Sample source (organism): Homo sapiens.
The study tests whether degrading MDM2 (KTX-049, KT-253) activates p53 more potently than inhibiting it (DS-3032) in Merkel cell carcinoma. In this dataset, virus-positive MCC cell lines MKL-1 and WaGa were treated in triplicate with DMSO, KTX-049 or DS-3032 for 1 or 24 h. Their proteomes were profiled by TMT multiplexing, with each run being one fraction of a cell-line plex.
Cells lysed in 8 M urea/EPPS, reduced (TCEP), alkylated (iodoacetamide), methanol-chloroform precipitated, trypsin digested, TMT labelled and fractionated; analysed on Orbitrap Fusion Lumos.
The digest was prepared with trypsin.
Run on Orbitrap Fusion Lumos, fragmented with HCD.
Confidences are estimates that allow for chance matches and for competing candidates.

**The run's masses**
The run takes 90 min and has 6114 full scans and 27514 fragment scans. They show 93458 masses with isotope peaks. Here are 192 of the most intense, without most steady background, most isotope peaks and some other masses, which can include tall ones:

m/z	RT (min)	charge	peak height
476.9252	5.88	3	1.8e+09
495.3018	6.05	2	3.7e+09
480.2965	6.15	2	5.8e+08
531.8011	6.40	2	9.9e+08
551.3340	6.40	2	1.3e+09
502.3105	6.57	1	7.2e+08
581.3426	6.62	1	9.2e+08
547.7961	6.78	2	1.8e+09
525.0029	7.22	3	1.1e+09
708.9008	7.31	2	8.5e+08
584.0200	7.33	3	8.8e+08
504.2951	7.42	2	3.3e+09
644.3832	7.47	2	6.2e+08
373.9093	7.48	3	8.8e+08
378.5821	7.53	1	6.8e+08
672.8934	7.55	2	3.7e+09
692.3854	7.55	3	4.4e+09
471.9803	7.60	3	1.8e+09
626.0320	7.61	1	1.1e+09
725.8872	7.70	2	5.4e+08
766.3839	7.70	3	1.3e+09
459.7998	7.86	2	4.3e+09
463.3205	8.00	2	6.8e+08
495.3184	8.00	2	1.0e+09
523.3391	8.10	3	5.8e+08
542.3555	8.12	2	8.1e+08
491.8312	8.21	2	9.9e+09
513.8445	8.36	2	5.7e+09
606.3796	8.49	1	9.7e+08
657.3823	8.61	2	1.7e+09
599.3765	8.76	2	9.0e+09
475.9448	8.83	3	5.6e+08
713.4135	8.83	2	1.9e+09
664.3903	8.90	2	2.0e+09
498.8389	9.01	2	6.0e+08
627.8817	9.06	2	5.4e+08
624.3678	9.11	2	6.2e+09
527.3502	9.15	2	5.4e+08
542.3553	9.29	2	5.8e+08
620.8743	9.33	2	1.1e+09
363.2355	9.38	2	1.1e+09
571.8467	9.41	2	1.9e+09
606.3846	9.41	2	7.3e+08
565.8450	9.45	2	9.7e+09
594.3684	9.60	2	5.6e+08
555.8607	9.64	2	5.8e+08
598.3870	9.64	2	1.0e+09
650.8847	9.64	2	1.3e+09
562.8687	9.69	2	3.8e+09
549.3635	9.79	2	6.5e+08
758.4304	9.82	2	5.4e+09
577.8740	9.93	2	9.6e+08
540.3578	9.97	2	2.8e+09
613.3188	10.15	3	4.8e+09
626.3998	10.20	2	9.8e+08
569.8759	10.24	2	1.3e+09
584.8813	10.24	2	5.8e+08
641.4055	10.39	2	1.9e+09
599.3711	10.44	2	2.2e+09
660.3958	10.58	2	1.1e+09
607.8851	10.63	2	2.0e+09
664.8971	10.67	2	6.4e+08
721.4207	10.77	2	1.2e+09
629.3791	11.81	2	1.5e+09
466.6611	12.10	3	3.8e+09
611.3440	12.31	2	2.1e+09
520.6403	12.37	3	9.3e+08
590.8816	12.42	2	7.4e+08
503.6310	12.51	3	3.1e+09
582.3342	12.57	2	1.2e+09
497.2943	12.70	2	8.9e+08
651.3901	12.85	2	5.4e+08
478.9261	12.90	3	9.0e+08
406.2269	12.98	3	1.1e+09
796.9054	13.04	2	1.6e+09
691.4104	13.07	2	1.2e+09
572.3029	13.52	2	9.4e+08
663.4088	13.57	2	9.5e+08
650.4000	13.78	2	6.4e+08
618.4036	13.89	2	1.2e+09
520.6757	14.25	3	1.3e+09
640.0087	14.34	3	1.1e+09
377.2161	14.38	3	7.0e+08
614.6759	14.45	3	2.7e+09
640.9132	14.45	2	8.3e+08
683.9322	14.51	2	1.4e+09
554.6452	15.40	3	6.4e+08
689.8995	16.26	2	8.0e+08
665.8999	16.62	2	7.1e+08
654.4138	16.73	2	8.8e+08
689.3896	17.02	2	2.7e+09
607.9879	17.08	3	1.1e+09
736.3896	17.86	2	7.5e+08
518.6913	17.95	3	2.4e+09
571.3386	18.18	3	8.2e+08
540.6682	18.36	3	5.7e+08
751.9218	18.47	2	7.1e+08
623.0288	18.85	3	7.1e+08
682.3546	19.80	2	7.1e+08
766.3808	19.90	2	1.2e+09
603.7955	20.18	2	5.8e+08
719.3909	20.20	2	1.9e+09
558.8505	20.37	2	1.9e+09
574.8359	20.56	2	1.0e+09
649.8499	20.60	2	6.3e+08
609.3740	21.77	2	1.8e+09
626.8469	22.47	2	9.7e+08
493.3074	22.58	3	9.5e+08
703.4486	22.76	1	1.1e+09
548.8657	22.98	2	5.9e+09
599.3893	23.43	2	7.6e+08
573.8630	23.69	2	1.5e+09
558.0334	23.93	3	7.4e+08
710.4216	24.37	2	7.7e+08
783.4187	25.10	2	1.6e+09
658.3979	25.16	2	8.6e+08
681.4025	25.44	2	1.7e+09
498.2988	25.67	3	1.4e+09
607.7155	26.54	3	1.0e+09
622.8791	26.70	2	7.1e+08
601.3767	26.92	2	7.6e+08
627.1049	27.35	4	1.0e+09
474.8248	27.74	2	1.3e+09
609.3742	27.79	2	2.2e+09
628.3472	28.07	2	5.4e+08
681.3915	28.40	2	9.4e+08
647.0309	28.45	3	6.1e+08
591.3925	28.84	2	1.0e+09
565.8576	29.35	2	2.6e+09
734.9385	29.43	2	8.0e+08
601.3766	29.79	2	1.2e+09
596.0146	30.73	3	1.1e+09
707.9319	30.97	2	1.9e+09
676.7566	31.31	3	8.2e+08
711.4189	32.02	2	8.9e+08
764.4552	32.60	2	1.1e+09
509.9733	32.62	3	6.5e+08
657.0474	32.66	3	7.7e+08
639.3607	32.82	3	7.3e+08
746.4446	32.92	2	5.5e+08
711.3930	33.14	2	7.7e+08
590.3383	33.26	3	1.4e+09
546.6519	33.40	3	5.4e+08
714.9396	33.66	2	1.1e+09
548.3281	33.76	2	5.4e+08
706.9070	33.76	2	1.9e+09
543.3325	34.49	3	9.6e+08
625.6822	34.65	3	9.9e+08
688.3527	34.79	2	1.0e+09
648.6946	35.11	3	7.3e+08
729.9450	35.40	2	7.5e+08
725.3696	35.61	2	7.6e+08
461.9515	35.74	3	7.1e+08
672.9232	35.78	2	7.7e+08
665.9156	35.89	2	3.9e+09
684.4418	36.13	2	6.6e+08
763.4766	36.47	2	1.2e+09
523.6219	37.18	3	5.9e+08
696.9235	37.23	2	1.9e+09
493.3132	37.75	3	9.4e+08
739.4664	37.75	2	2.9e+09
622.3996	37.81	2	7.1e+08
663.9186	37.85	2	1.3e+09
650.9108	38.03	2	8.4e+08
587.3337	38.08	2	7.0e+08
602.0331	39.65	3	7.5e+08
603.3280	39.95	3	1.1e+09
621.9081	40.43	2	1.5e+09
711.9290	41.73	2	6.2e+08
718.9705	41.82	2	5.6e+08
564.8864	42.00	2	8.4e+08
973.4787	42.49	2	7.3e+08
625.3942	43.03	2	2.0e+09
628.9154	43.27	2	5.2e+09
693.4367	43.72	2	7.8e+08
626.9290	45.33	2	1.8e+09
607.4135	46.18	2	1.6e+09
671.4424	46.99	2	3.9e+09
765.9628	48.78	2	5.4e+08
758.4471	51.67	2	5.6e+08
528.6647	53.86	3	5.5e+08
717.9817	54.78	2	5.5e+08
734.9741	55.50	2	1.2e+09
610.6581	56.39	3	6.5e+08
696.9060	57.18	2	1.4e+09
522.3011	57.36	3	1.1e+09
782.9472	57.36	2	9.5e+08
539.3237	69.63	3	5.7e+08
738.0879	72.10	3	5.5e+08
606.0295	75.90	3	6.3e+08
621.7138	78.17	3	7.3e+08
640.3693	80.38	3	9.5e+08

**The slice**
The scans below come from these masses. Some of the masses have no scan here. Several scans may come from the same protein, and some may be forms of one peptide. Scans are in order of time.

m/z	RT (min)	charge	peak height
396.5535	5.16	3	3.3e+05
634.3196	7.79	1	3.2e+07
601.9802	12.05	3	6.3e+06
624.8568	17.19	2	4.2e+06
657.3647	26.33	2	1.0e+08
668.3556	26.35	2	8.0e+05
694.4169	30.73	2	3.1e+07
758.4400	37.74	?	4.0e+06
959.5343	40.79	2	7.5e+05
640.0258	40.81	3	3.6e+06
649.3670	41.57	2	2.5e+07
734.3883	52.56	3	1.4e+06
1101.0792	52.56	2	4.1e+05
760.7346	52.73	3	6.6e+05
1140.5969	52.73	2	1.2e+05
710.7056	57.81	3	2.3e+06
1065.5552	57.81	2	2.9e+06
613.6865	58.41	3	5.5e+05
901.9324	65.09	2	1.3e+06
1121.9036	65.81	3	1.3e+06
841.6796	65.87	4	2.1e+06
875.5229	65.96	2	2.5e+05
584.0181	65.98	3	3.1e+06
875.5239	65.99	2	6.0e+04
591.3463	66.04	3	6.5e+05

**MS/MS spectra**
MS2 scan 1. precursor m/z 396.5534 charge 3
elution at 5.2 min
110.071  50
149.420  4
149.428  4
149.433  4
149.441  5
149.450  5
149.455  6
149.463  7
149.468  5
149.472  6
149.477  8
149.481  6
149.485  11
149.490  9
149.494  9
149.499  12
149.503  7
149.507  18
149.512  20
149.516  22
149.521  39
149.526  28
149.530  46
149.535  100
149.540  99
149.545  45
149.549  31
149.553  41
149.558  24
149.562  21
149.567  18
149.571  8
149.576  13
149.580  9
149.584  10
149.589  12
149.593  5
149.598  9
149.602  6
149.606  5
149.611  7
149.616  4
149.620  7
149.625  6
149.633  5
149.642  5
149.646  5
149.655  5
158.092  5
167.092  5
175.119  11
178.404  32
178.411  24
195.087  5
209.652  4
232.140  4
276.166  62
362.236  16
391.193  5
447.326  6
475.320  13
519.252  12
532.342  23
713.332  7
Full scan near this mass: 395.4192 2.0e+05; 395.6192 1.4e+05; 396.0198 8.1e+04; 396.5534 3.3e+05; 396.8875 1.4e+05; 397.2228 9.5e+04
Fragment annotation: y1 (175.119); y2 (276.166); y3 (391.193); y4 (519.252); y6 (713.332); b1 (362.236); b2 (475.320); b3 (532.342); y1-NH3 (158.092); a2 (447.326); immonium H (110.071)
Best match: (tmtpro)-GLGHQDTR, probability 99%
Protein: Mitochondrial Rho GTPase 2 (RHOT2, Q8IXI1)

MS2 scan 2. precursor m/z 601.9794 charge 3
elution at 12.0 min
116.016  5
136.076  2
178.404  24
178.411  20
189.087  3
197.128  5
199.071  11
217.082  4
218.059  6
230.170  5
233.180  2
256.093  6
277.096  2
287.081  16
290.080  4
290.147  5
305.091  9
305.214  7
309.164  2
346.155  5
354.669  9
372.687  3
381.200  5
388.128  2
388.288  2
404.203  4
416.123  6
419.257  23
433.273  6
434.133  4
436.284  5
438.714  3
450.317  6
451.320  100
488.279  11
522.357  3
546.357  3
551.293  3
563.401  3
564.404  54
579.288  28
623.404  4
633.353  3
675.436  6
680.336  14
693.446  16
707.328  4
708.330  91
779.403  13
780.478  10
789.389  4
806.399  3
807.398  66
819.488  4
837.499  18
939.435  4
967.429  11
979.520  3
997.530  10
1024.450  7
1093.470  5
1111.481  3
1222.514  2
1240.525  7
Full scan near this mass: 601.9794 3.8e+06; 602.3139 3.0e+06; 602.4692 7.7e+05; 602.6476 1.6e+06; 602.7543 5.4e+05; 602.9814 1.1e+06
Fragment annotation: y1 (451.320); y2 (564.404); y3 (693.446); y4 (780.478); y5 (837.499); y6 (997.530); b1 (419.257); b2 (579.288); b3 (708.330); b4 (807.398); b5 (967.429); b6 (1024.450); b7 (1111.481); b8 (1240.525); y3-H2O (675.436); y5-H2O (819.488); y6-H2O (979.520); b4-H2O (789.389); b7-H2O (1093.470); b8-H2O (1222.514); a2 (551.293); a3 (680.336); a4 (779.403); a5 (939.435); int. SE-CO (189.087); int. SE-H2O (199.071); int. SE (217.082); int. C(cam)G (218.059); int. C(cam)GS-H2O (287.081); int. C(cam)E (290.080); int. C(cam)GS (305.091); int. C(cam)GSE (434.133); intact tag (305.214)
Best match: (tmtpro)-NC(cam)EVC(cam)GSEIK(tmtpro), probability 99%
Protein: DBF4-type zinc finger-containing protein 2 (ZDBF2, Q9HCK1)

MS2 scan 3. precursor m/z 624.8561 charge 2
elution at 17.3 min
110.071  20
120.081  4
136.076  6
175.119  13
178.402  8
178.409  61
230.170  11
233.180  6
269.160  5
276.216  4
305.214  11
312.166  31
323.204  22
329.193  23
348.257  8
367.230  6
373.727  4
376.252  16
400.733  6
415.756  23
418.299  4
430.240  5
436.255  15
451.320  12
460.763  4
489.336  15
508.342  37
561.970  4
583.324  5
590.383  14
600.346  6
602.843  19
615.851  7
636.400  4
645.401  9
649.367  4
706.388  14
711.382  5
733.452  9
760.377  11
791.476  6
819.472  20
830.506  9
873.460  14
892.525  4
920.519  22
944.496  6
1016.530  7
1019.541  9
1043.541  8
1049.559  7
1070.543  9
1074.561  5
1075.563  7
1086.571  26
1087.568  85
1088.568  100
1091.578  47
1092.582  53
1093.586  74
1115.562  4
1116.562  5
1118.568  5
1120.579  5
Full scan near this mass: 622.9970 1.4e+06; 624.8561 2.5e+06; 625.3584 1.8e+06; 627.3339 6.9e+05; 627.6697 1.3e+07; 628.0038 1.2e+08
Fragment annotation: y1 (175.119); y3 (329.193); y4 (430.240); y6 (600.346); y7 (760.377); y8 (873.460); b1 (376.252); b2 (489.336); b3 (649.367); b4 (706.388); b5 (819.472); b6 (920.519); y3-NH3 (312.166); y6-NH3 (583.324); a1 (348.257); a5 (791.476); a6 (892.525); parent-H2O²⁺ (615.851); intact tag (305.214)
Best match: (tmtpro)-AIC(cam)GLTPGR, probability 99%
Protein: Kinesin-like protein KIF23 (KIF23, Q02241)

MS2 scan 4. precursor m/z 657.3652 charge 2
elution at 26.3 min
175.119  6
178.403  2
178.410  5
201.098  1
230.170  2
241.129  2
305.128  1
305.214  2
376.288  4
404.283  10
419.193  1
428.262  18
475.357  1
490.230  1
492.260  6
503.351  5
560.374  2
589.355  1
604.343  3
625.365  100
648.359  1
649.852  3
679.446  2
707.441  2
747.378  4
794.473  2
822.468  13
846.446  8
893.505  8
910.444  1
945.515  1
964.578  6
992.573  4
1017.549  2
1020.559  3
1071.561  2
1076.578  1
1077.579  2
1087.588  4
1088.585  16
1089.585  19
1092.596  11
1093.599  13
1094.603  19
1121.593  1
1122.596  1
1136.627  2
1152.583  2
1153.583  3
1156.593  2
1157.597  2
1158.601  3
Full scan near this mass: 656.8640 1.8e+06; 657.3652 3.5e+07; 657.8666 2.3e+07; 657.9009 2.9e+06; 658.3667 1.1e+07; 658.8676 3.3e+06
Fragment annotation: y1 (175.119); y4 (492.260); y8 (910.444); b1 (404.283); b2 (503.351); b3 (560.374); b4 (707.441); b5 (822.468); b6 (893.505); b7 (992.573); y2-NH3 (305.128); y4-CH4SO (428.262); y7-CH4SO (747.378); y8-CH4SO (846.446); b8-H2O (1121.593); a1 (376.288); a2 (475.357); a4 (679.446); a5 (794.473); a7 (964.578); parent-CH4SO²⁺ (625.365); parent-H2O²⁺ (648.359); intact tag (305.214); b8-H2O+i (1122.596)
Best match: (tmtpro)-VVGFDAVM(ox)R, probability 99%
Protein: Protein transport protein Sec24C (SEC24C, P53992)

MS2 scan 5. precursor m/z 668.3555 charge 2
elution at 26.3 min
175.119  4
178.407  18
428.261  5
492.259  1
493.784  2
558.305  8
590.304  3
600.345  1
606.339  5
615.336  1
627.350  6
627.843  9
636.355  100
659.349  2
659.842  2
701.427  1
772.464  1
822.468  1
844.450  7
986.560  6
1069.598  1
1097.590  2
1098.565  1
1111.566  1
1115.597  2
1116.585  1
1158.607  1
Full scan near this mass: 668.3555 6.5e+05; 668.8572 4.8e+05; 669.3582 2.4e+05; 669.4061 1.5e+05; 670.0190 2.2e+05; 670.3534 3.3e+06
Fragment annotation: y1 (175.119); y4 (492.259); b5 (844.450); y4-CH4SO (428.261); b8-CH4SO (1097.590); parent-CH4SO²⁺ (636.355); parent-H2O²⁺ (659.349); parent-NH3²⁺ (659.842)
Best match: (tmtpro)-VVGFDAVM(ox)R with a sodium ion in place of a proton (+21.982 Da); the site is not settled, probability 40%; or other, probability 60%
Protein: Protein transport protein Sec24C (SEC24C, P53992), if the peptide is right

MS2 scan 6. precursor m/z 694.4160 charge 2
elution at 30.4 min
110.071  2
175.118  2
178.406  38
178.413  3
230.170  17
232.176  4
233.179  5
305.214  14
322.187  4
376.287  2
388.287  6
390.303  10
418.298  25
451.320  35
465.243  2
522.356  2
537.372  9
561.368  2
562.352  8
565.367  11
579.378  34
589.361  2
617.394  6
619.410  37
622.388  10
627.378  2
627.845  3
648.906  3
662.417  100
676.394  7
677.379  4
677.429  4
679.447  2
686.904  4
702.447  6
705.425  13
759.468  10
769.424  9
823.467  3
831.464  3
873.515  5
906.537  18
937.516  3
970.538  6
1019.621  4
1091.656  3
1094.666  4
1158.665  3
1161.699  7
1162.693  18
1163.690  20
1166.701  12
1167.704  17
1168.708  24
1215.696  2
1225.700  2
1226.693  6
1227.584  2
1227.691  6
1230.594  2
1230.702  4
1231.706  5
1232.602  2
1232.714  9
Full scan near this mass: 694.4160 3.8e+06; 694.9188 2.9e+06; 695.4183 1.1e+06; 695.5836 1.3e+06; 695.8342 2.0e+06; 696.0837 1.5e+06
Fragment annotation: y1 (451.320); y2 (522.356); y3 (619.410); y5 (823.467); y6 (970.538); b1 (418.298); b2 (565.367); b3 (622.388); b4 (769.424); b6 (937.516); y4-CH4SO (702.447); y5-CH4SO (759.468); y6-CH4SO (906.537); b4-CH4SO (705.425); b6-CH4SO (873.515); a1 (390.303); a2 (537.372); parent-CH4SO²⁺ (662.417); intact tag (305.214)
Best match: (tmtpro)-LFGM(ox)PAK(tmtpro), probability 99%
Protein: Sodium bicarbonate cotransporter 3 (SLC4A7, Q9Y6M7) (or a close relative)

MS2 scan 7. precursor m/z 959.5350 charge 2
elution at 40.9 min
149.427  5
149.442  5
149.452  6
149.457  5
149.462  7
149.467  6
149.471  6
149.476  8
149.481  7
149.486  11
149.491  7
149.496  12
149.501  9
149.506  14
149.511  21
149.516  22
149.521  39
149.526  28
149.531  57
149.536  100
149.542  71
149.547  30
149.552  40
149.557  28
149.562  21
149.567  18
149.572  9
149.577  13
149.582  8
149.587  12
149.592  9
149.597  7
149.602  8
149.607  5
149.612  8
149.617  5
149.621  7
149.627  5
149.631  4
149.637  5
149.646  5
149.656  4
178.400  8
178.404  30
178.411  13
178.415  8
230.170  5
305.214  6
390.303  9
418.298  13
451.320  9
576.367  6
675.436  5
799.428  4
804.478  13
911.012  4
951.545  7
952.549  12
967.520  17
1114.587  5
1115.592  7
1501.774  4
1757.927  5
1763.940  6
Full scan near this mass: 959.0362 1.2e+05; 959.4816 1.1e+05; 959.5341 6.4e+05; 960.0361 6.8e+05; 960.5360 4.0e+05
Fragment annotation: y1 (451.320); y4 (799.428); y6 (967.520); y7 (1114.587); b1 (418.298); b3 (576.367); b4 (675.436); b5 (804.478); b6 (951.545); a1 (390.303); intact tag (305.214)
Best match: (tmtpro)-IGTVEFPASC(cam)TK(tmtpro), probability 90%
Protein: DBF4-type zinc finger-containing protein 2 (ZDBF2, Q9HCK1)

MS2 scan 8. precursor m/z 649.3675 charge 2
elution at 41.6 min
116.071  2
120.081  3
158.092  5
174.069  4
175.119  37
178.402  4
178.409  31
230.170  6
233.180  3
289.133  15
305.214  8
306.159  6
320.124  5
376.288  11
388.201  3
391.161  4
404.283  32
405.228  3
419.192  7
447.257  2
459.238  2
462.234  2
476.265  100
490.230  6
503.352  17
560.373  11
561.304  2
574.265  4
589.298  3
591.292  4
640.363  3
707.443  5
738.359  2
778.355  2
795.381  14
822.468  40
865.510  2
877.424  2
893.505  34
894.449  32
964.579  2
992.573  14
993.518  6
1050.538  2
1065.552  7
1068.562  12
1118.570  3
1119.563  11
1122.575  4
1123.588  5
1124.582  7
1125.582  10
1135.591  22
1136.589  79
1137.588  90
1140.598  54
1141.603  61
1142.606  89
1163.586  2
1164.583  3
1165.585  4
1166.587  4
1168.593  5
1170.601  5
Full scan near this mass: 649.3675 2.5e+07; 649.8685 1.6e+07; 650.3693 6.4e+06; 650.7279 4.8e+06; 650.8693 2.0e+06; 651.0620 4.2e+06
Against scan 4, the neutral mass is about 16.00 Da lighter. Shared peaks include scan 4's b1, b2, b3, b4, b5, b6, b7 and y1. Moved by the same mass: that scan's y4 to 476.265, y8 to 894.449.
Fragment annotation: y1 (175.119); y2 (306.159); y3 (405.228); y4 (476.265); y5 (591.292); y6 (738.359); y7 (795.381); y8 (894.449); b1 (404.283); b2 (503.352); b3 (560.373); b4 (707.443); b5 (822.468); b6 (893.505); b7 (992.573); y1-NH3 (158.092); y2-NH3 (289.133); y3-NH3 (388.201); y4-NH3 (459.238); y5-NH3 (574.265); y7-NH3 (778.355); y8-NH3 (877.424); a1 (376.288); a6 (865.510); a7 (964.579); parent-H2O²⁺ (640.363); int. GFD (320.124); int. GFDA (391.161); int. VGFD (419.192); immonium F (120.081); intact tag (305.214)
Best match: (tmtpro)-VVGFDAVMR, probability 99%
Protein: Protein transport protein Sec24C (SEC24C, P53992)

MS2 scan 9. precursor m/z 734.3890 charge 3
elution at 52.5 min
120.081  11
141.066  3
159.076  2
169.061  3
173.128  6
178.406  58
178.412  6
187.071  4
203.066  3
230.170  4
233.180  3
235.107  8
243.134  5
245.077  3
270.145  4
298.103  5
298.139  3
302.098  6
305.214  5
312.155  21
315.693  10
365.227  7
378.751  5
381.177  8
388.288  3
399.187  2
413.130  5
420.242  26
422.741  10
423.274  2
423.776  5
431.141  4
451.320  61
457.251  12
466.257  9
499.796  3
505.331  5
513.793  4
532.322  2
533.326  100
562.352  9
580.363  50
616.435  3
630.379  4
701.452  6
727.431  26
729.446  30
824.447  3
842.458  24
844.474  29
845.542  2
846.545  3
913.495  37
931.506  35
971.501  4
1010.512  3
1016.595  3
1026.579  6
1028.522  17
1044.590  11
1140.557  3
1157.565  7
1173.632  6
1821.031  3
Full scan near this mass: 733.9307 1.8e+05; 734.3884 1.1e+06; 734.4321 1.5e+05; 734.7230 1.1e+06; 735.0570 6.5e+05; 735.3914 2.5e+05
Fragment annotation: y1 (451.320); y2 (580.363); y3 (727.431); y4 (842.458); y5 (971.501); y6 (1028.522); y7 (1157.565); b1 (420.242); b2 (533.326); b3 (630.379); b4 (729.446); b5 (844.474); b6 (931.506); b7 (1044.590); b8 (1173.632); y2-H2O (562.352); y4-H2O (824.447); y6-H2O (1010.512); b6-H2O (913.495); b7-H2O (1026.579); a2 (505.331); a4 (701.452); a7 (1016.595); int. EG-CO (159.076); int. EG-H2O (169.061); int. EG (187.071); int. DS (203.066); int. LE (243.134); int. ED (245.077); int. GED (302.098); int. PVD (312.155); int. PVDS (399.187); int. EGED (431.141); immonium F (120.081); intact tag (305.214)
Best match: (tmtpro)-DLPVDSLEGEDFEK(tmtpro), probability 99%
Protein: Islet cell autoantigen 1-like protein (ICA1L, Q8NDH6)

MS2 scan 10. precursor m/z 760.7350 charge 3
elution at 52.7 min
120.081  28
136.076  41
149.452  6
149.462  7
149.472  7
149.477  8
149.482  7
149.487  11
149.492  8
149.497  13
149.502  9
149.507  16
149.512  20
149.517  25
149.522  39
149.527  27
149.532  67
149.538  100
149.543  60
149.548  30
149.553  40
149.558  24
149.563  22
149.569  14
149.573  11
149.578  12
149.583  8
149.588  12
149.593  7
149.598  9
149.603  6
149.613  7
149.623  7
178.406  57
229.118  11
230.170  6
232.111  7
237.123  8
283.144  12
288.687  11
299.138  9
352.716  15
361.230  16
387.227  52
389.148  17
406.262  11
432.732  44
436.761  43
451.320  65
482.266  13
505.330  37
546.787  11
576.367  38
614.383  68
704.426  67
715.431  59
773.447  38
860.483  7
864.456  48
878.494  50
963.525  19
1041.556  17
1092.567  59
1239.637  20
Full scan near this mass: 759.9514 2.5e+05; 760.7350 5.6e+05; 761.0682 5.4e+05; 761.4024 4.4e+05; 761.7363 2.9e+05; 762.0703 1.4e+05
Fragment annotation: y1 (451.320); y2 (614.383); y3 (715.431); y4 (878.494); y5 (1041.556); b1 (406.262); b2 (505.330); b3 (576.367); b4 (704.426); b5 (864.456); b6 (963.525); b7 (1092.567); b8 (1239.637); y4-H2O (860.483); int. C(cam)VE (389.148); immonium F (120.081); immonium Y (136.076)
Best match: (tmtpro)-TVAQC(cam)VEFYYTYK(tmtpro), probability 99%
Protein: Mitotic deacetylase-associated SANT domain protein (MIDEAS, Q6PJG2)

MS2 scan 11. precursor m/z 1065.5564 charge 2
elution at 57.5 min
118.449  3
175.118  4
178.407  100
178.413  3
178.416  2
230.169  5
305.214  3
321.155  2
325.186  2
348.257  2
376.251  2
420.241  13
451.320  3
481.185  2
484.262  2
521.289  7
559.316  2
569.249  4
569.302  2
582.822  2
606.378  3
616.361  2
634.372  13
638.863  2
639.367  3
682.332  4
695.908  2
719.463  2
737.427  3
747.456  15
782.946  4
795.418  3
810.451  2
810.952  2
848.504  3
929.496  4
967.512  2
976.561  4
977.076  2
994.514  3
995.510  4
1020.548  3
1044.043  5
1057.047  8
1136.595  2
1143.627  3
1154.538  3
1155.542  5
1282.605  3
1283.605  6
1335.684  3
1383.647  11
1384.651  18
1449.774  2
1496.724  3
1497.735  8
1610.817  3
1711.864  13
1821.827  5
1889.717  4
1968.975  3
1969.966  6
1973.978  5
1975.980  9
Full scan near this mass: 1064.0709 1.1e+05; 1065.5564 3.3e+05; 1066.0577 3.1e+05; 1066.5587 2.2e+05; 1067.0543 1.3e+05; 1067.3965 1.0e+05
Fragment annotation: y1 (175.118); y4 (569.249); y5 (682.332); y6 (795.418); y8 (994.514); y9 (1154.538); y10 (1282.605); y11 (1383.647); y12 (1496.724); b1 (420.241); b2 (521.289); b3 (634.372); b4 (747.456); b5 (848.504); b6 (976.561); b7 (1136.595); b9 (1335.684); y2-NH3 (321.155); y3-NH3 (481.185); b3-H2O (616.361); a3 (606.378); a4 (719.463); parent-NH3²⁺ (1057.047); intact tag (305.214); y11+i (1384.651)
Best match: (tmtpro)-DTLITQC(cam)AQILAC(cam)YR, probability 99%
Protein: Protein transport protein Sec24C (SEC24C, P53992)

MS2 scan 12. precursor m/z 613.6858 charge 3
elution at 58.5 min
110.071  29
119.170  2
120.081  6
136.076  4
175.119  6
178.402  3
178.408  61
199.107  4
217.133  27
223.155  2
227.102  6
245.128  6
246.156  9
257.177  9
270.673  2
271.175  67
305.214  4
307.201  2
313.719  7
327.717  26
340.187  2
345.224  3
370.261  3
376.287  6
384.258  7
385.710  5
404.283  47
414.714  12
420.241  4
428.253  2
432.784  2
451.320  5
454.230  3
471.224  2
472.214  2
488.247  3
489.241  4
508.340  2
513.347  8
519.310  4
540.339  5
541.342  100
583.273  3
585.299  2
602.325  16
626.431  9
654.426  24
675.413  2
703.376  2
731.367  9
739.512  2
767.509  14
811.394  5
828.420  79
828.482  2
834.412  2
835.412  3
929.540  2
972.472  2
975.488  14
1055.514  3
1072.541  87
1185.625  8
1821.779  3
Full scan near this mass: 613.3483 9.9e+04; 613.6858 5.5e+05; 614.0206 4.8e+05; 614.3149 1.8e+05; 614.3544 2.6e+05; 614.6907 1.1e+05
Fragment annotation: y1 (175.119); y2 (246.156); y4 (489.241); y5 (602.325); y6 (731.367); y7 (828.420); y7²⁺ (414.714); y8 (975.488); y8²⁺ (488.247); y9 (1072.541); y10 (1185.625); b1 (404.283); b2 (541.342); b2²⁺ (271.175); b3 (654.426); b3²⁺ (327.717); b4 (767.509); b4²⁺ (384.258); b5²⁺ (432.784); y4-NH3 (472.214); y5-NH3 (585.299); y7-NH3 (811.394); y9-NH3 (1055.514); a1 (376.287); a2 (513.347); a3 (626.431); a4 (739.512); int. PE-CO (199.107); int. PF-CO (217.133); int. PE (227.102); int. PF (245.128); int. PEI (340.187); int. PEIN (454.230); int. PFPE (471.224); int. PEINE (583.273); immonium H (110.071); immonium F (120.081); intact tag (305.214)
Best match: (tmtpro)-VHILPFPEINEAR, probability 99%
Protein: Myotubularin-related protein 13 (SBF2, Q86WG5)

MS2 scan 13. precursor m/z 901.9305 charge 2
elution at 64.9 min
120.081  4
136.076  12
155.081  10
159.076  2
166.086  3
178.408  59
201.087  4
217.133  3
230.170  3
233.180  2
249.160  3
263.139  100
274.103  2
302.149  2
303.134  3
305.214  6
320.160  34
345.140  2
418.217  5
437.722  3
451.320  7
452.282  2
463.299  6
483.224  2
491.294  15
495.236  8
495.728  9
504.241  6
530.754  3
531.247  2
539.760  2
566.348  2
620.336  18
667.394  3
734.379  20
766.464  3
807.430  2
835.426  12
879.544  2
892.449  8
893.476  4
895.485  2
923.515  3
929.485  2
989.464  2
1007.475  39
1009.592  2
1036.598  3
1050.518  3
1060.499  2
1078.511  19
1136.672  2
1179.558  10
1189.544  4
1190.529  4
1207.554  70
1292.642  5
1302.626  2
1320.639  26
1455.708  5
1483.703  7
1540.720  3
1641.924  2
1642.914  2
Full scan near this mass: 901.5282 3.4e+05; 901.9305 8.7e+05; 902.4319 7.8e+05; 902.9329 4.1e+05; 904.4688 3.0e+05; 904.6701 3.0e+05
Fragment annotation: y1 (166.086); y2 (263.139); y3 (320.160); y4 (483.224); b1 (491.294); b2 (620.336); b3 (734.379); b4 (835.426); b5 (892.449); b6 (1007.475); b7 (1078.511); b8 (1207.554); b9 (1320.639); b10 (1483.703); b11 (1540.720); y3-H2O (302.149); b6-H2O (989.464); b7-H2O (1060.499); b8-H2O (1189.544); b8-NH3 (1190.529); b9-H2O (1302.626); a1 (463.299); a4 (807.430); a7 (1050.518); a8 (1179.558); a9 (1292.642); a10 (1455.708); int. GP (155.081); int. TG (159.076); int. AE (201.087); int. TGD (274.103); int. ENT (345.140); immonium F (120.081); immonium Y (136.076); intact tag (305.214)
Best match: (tmtpro)-WENTGDAELYGPF, probability 99%
Protein: CD2 antigen cytoplasmic tail-binding protein 2 (CD2BP2, O95400)

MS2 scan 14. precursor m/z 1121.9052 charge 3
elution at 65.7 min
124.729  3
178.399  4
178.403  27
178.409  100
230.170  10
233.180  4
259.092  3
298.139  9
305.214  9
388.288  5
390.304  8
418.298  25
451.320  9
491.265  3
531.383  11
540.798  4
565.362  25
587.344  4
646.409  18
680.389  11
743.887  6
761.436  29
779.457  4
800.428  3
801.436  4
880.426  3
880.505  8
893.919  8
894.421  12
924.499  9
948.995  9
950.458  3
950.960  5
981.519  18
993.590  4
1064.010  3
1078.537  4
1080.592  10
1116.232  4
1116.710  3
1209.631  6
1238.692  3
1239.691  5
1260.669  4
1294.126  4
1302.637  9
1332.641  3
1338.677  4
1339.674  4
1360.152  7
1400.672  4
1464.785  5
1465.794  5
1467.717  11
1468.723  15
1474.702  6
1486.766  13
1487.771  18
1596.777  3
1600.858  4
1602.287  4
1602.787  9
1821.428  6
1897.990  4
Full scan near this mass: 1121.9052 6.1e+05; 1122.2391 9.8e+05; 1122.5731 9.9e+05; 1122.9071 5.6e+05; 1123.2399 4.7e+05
Fragment annotation: y1 (451.320); y2 (565.362); y3 (680.389); y4 (779.457); y5 (880.505); y6 (993.590); y9 (1238.692); y11 (1486.766); y11²⁺ (743.887); y12²⁺ (800.428); y15²⁺ (948.995); b1 (418.298); b2 (531.383); b3 (646.409); b4 (761.436); b5 (924.499); b6 (981.519); b7 (1080.592); b8 (1209.631); b9 (1338.677); b10 (1467.717); a1 (390.304); parent-NH3³⁺ (1116.232); int. EE (259.092); int. EPA (298.139); intact tag (305.214); y9+i (1239.691); b9+i (1339.674); b10+i (1468.723); y11+i (1487.771)
Best match: (tmtpro)-LIDDYGVEEEPAELPEGTSLTVDNK(tmtpro), carrying a sodium ion in place of a proton (+21.982 Da) at an undetermined site, probability 90%
Protein: Transcriptional activator protein Pur-alpha (PURA, Q00577)

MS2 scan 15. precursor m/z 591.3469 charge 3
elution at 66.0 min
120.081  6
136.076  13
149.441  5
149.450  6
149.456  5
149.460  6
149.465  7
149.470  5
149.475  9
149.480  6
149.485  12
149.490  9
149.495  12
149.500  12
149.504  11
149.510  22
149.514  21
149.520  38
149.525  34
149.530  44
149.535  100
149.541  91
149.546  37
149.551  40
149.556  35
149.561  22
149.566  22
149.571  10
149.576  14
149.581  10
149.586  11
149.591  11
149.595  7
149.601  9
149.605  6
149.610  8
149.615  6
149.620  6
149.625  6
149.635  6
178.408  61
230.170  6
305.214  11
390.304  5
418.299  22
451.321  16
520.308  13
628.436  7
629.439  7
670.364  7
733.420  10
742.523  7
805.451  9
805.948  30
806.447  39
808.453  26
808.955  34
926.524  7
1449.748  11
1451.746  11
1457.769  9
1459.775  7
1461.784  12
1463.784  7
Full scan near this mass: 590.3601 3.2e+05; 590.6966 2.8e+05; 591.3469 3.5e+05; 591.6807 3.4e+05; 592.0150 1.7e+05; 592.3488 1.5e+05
Fragment annotation: nothing assigned
Best match: unidentified

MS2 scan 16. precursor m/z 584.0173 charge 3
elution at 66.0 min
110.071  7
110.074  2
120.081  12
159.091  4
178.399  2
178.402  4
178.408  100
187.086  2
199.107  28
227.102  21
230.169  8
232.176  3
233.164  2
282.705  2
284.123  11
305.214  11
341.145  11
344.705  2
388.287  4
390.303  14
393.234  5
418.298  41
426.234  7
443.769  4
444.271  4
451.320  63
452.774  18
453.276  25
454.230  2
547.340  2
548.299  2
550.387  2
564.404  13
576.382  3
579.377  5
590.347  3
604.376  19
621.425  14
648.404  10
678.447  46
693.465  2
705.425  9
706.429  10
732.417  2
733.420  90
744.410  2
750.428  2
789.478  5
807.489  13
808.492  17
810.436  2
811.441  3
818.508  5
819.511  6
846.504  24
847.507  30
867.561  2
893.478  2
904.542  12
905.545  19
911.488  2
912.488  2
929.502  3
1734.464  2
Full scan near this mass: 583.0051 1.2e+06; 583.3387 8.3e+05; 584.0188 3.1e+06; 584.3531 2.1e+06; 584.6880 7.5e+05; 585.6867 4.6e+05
Fragment annotation: y1 (451.320); y2 (564.404); y2²⁺ (282.705); y3 (621.425); y4 (678.447); y5 (807.489); y6 (904.542); y6²⁺ (452.774); b1 (418.298); b2 (604.376); b3 (733.420); b4 (846.504); y5-H2O (789.478); y6-H2O²⁺ (443.769); a1 (390.303); a2 (576.382); a3 (705.425); a4 (818.508); int. PE-CO (199.107); int. PE (227.102); int. PEG (284.123); int. PEGG (341.145); int. PEGGL (454.230); immonium W (159.091); intact tag (305.214); y6-H2O²⁺+i (444.271)
Best match: (tmtpro)-IWEIPEGGLK(tmtpro), probability 99%
Protein: Coronin-2B (CORO2B, Q9UQ03)

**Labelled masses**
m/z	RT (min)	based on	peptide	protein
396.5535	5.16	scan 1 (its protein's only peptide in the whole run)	(tmtpro)-GLGHQDTR	RHOT2 (rests on one peptide)
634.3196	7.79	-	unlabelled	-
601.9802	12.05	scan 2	(tmtpro)-NC(cam)EVC(cam)GSEIK(tmtpro)	ZDBF2
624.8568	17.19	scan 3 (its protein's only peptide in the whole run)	(tmtpro)-AIC(cam)GLTPGR	KIF23 (rests on one peptide)
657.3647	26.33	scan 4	(tmtpro)-VVGFDAVM(ox)R	SEC24C
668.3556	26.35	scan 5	(tmtpro)-VVGFDAVM(ox)R and a sodium ion in place of a proton (+21.982 Da), position not fixed by the fragments (only a guess)	SEC24C, if the peptide is right
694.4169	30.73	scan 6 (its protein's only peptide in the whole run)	(tmtpro)-LFGM(ox)PAK(tmtpro)	SLC4A7 (or a close relative) (rests on one peptide)
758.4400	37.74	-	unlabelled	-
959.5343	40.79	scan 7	(tmtpro)-IGTVEFPASC(cam)TK(tmtpro)	ZDBF2
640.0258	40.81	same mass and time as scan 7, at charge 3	(tmtpro)-IGTVEFPASC(cam)TK(tmtpro)	ZDBF2
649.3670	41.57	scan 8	(tmtpro)-VVGFDAVMR	SEC24C
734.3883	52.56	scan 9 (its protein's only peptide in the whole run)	(tmtpro)-DLPVDSLEGEDFEK(tmtpro)	ICA1L (rests on one peptide)
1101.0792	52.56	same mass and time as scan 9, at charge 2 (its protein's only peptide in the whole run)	(tmtpro)-DLPVDSLEGEDFEK(tmtpro)	ICA1L (rests on one peptide)
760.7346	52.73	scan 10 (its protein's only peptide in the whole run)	(tmtpro)-TVAQC(cam)VEFYYTYK(tmtpro)	MIDEAS (rests on one peptide)
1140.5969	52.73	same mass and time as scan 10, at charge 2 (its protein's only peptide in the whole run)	(tmtpro)-TVAQC(cam)VEFYYTYK(tmtpro)	MIDEAS (rests on one peptide)
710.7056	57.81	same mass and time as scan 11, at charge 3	(tmtpro)-DTLITQC(cam)AQILAC(cam)YR	SEC24C
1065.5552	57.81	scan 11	(tmtpro)-DTLITQC(cam)AQILAC(cam)YR	SEC24C
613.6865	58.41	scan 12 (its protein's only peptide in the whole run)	(tmtpro)-VHILPFPEINEAR	SBF2 (rests on one peptide)
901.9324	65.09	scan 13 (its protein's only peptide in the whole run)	(tmtpro)-WENTGDAELYGPF	CD2BP2 (rests on one peptide)
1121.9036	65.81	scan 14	(tmtpro)-LIDDYGVEEEPAELPEGTSLTVDNK(tmtpro) plus a sodium ion in place of a proton (+21.982 Da), site not determined	PURA
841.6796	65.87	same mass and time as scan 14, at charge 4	(tmtpro)-LIDDYGVEEEPAELPEGTSLTVDNK(tmtpro) plus a sodium ion in place of a proton (+21.982 Da), site not determined	PURA
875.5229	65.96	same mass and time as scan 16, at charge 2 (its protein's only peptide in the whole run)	(tmtpro)-IWEIPEGGLK(tmtpro)	CORO2B (rests on one peptide)
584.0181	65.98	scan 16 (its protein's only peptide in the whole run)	(tmtpro)-IWEIPEGGLK(tmtpro)	CORO2B (rests on one peptide)
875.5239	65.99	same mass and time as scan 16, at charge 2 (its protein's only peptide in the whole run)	(tmtpro)-IWEIPEGGLK(tmtpro)	CORO2B (rests on one peptide)
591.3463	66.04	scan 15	unlabelled	-

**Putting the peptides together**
- Scans 2 and 7: 2 peptides of DBF4-type zinc finger-containing protein 2 (ZDBF2, Q9HCK1). These scans cover residues 1446-1455 and 1987-1998 of its 2354 residues.
- Scans 4, 8 and 11: 2 peptides of Protein transport protein Sec24C (SEC24C, P53992). These scans cover residues 746-754 and 869-883 of its 1094 residues. Scan 5 may belong here too.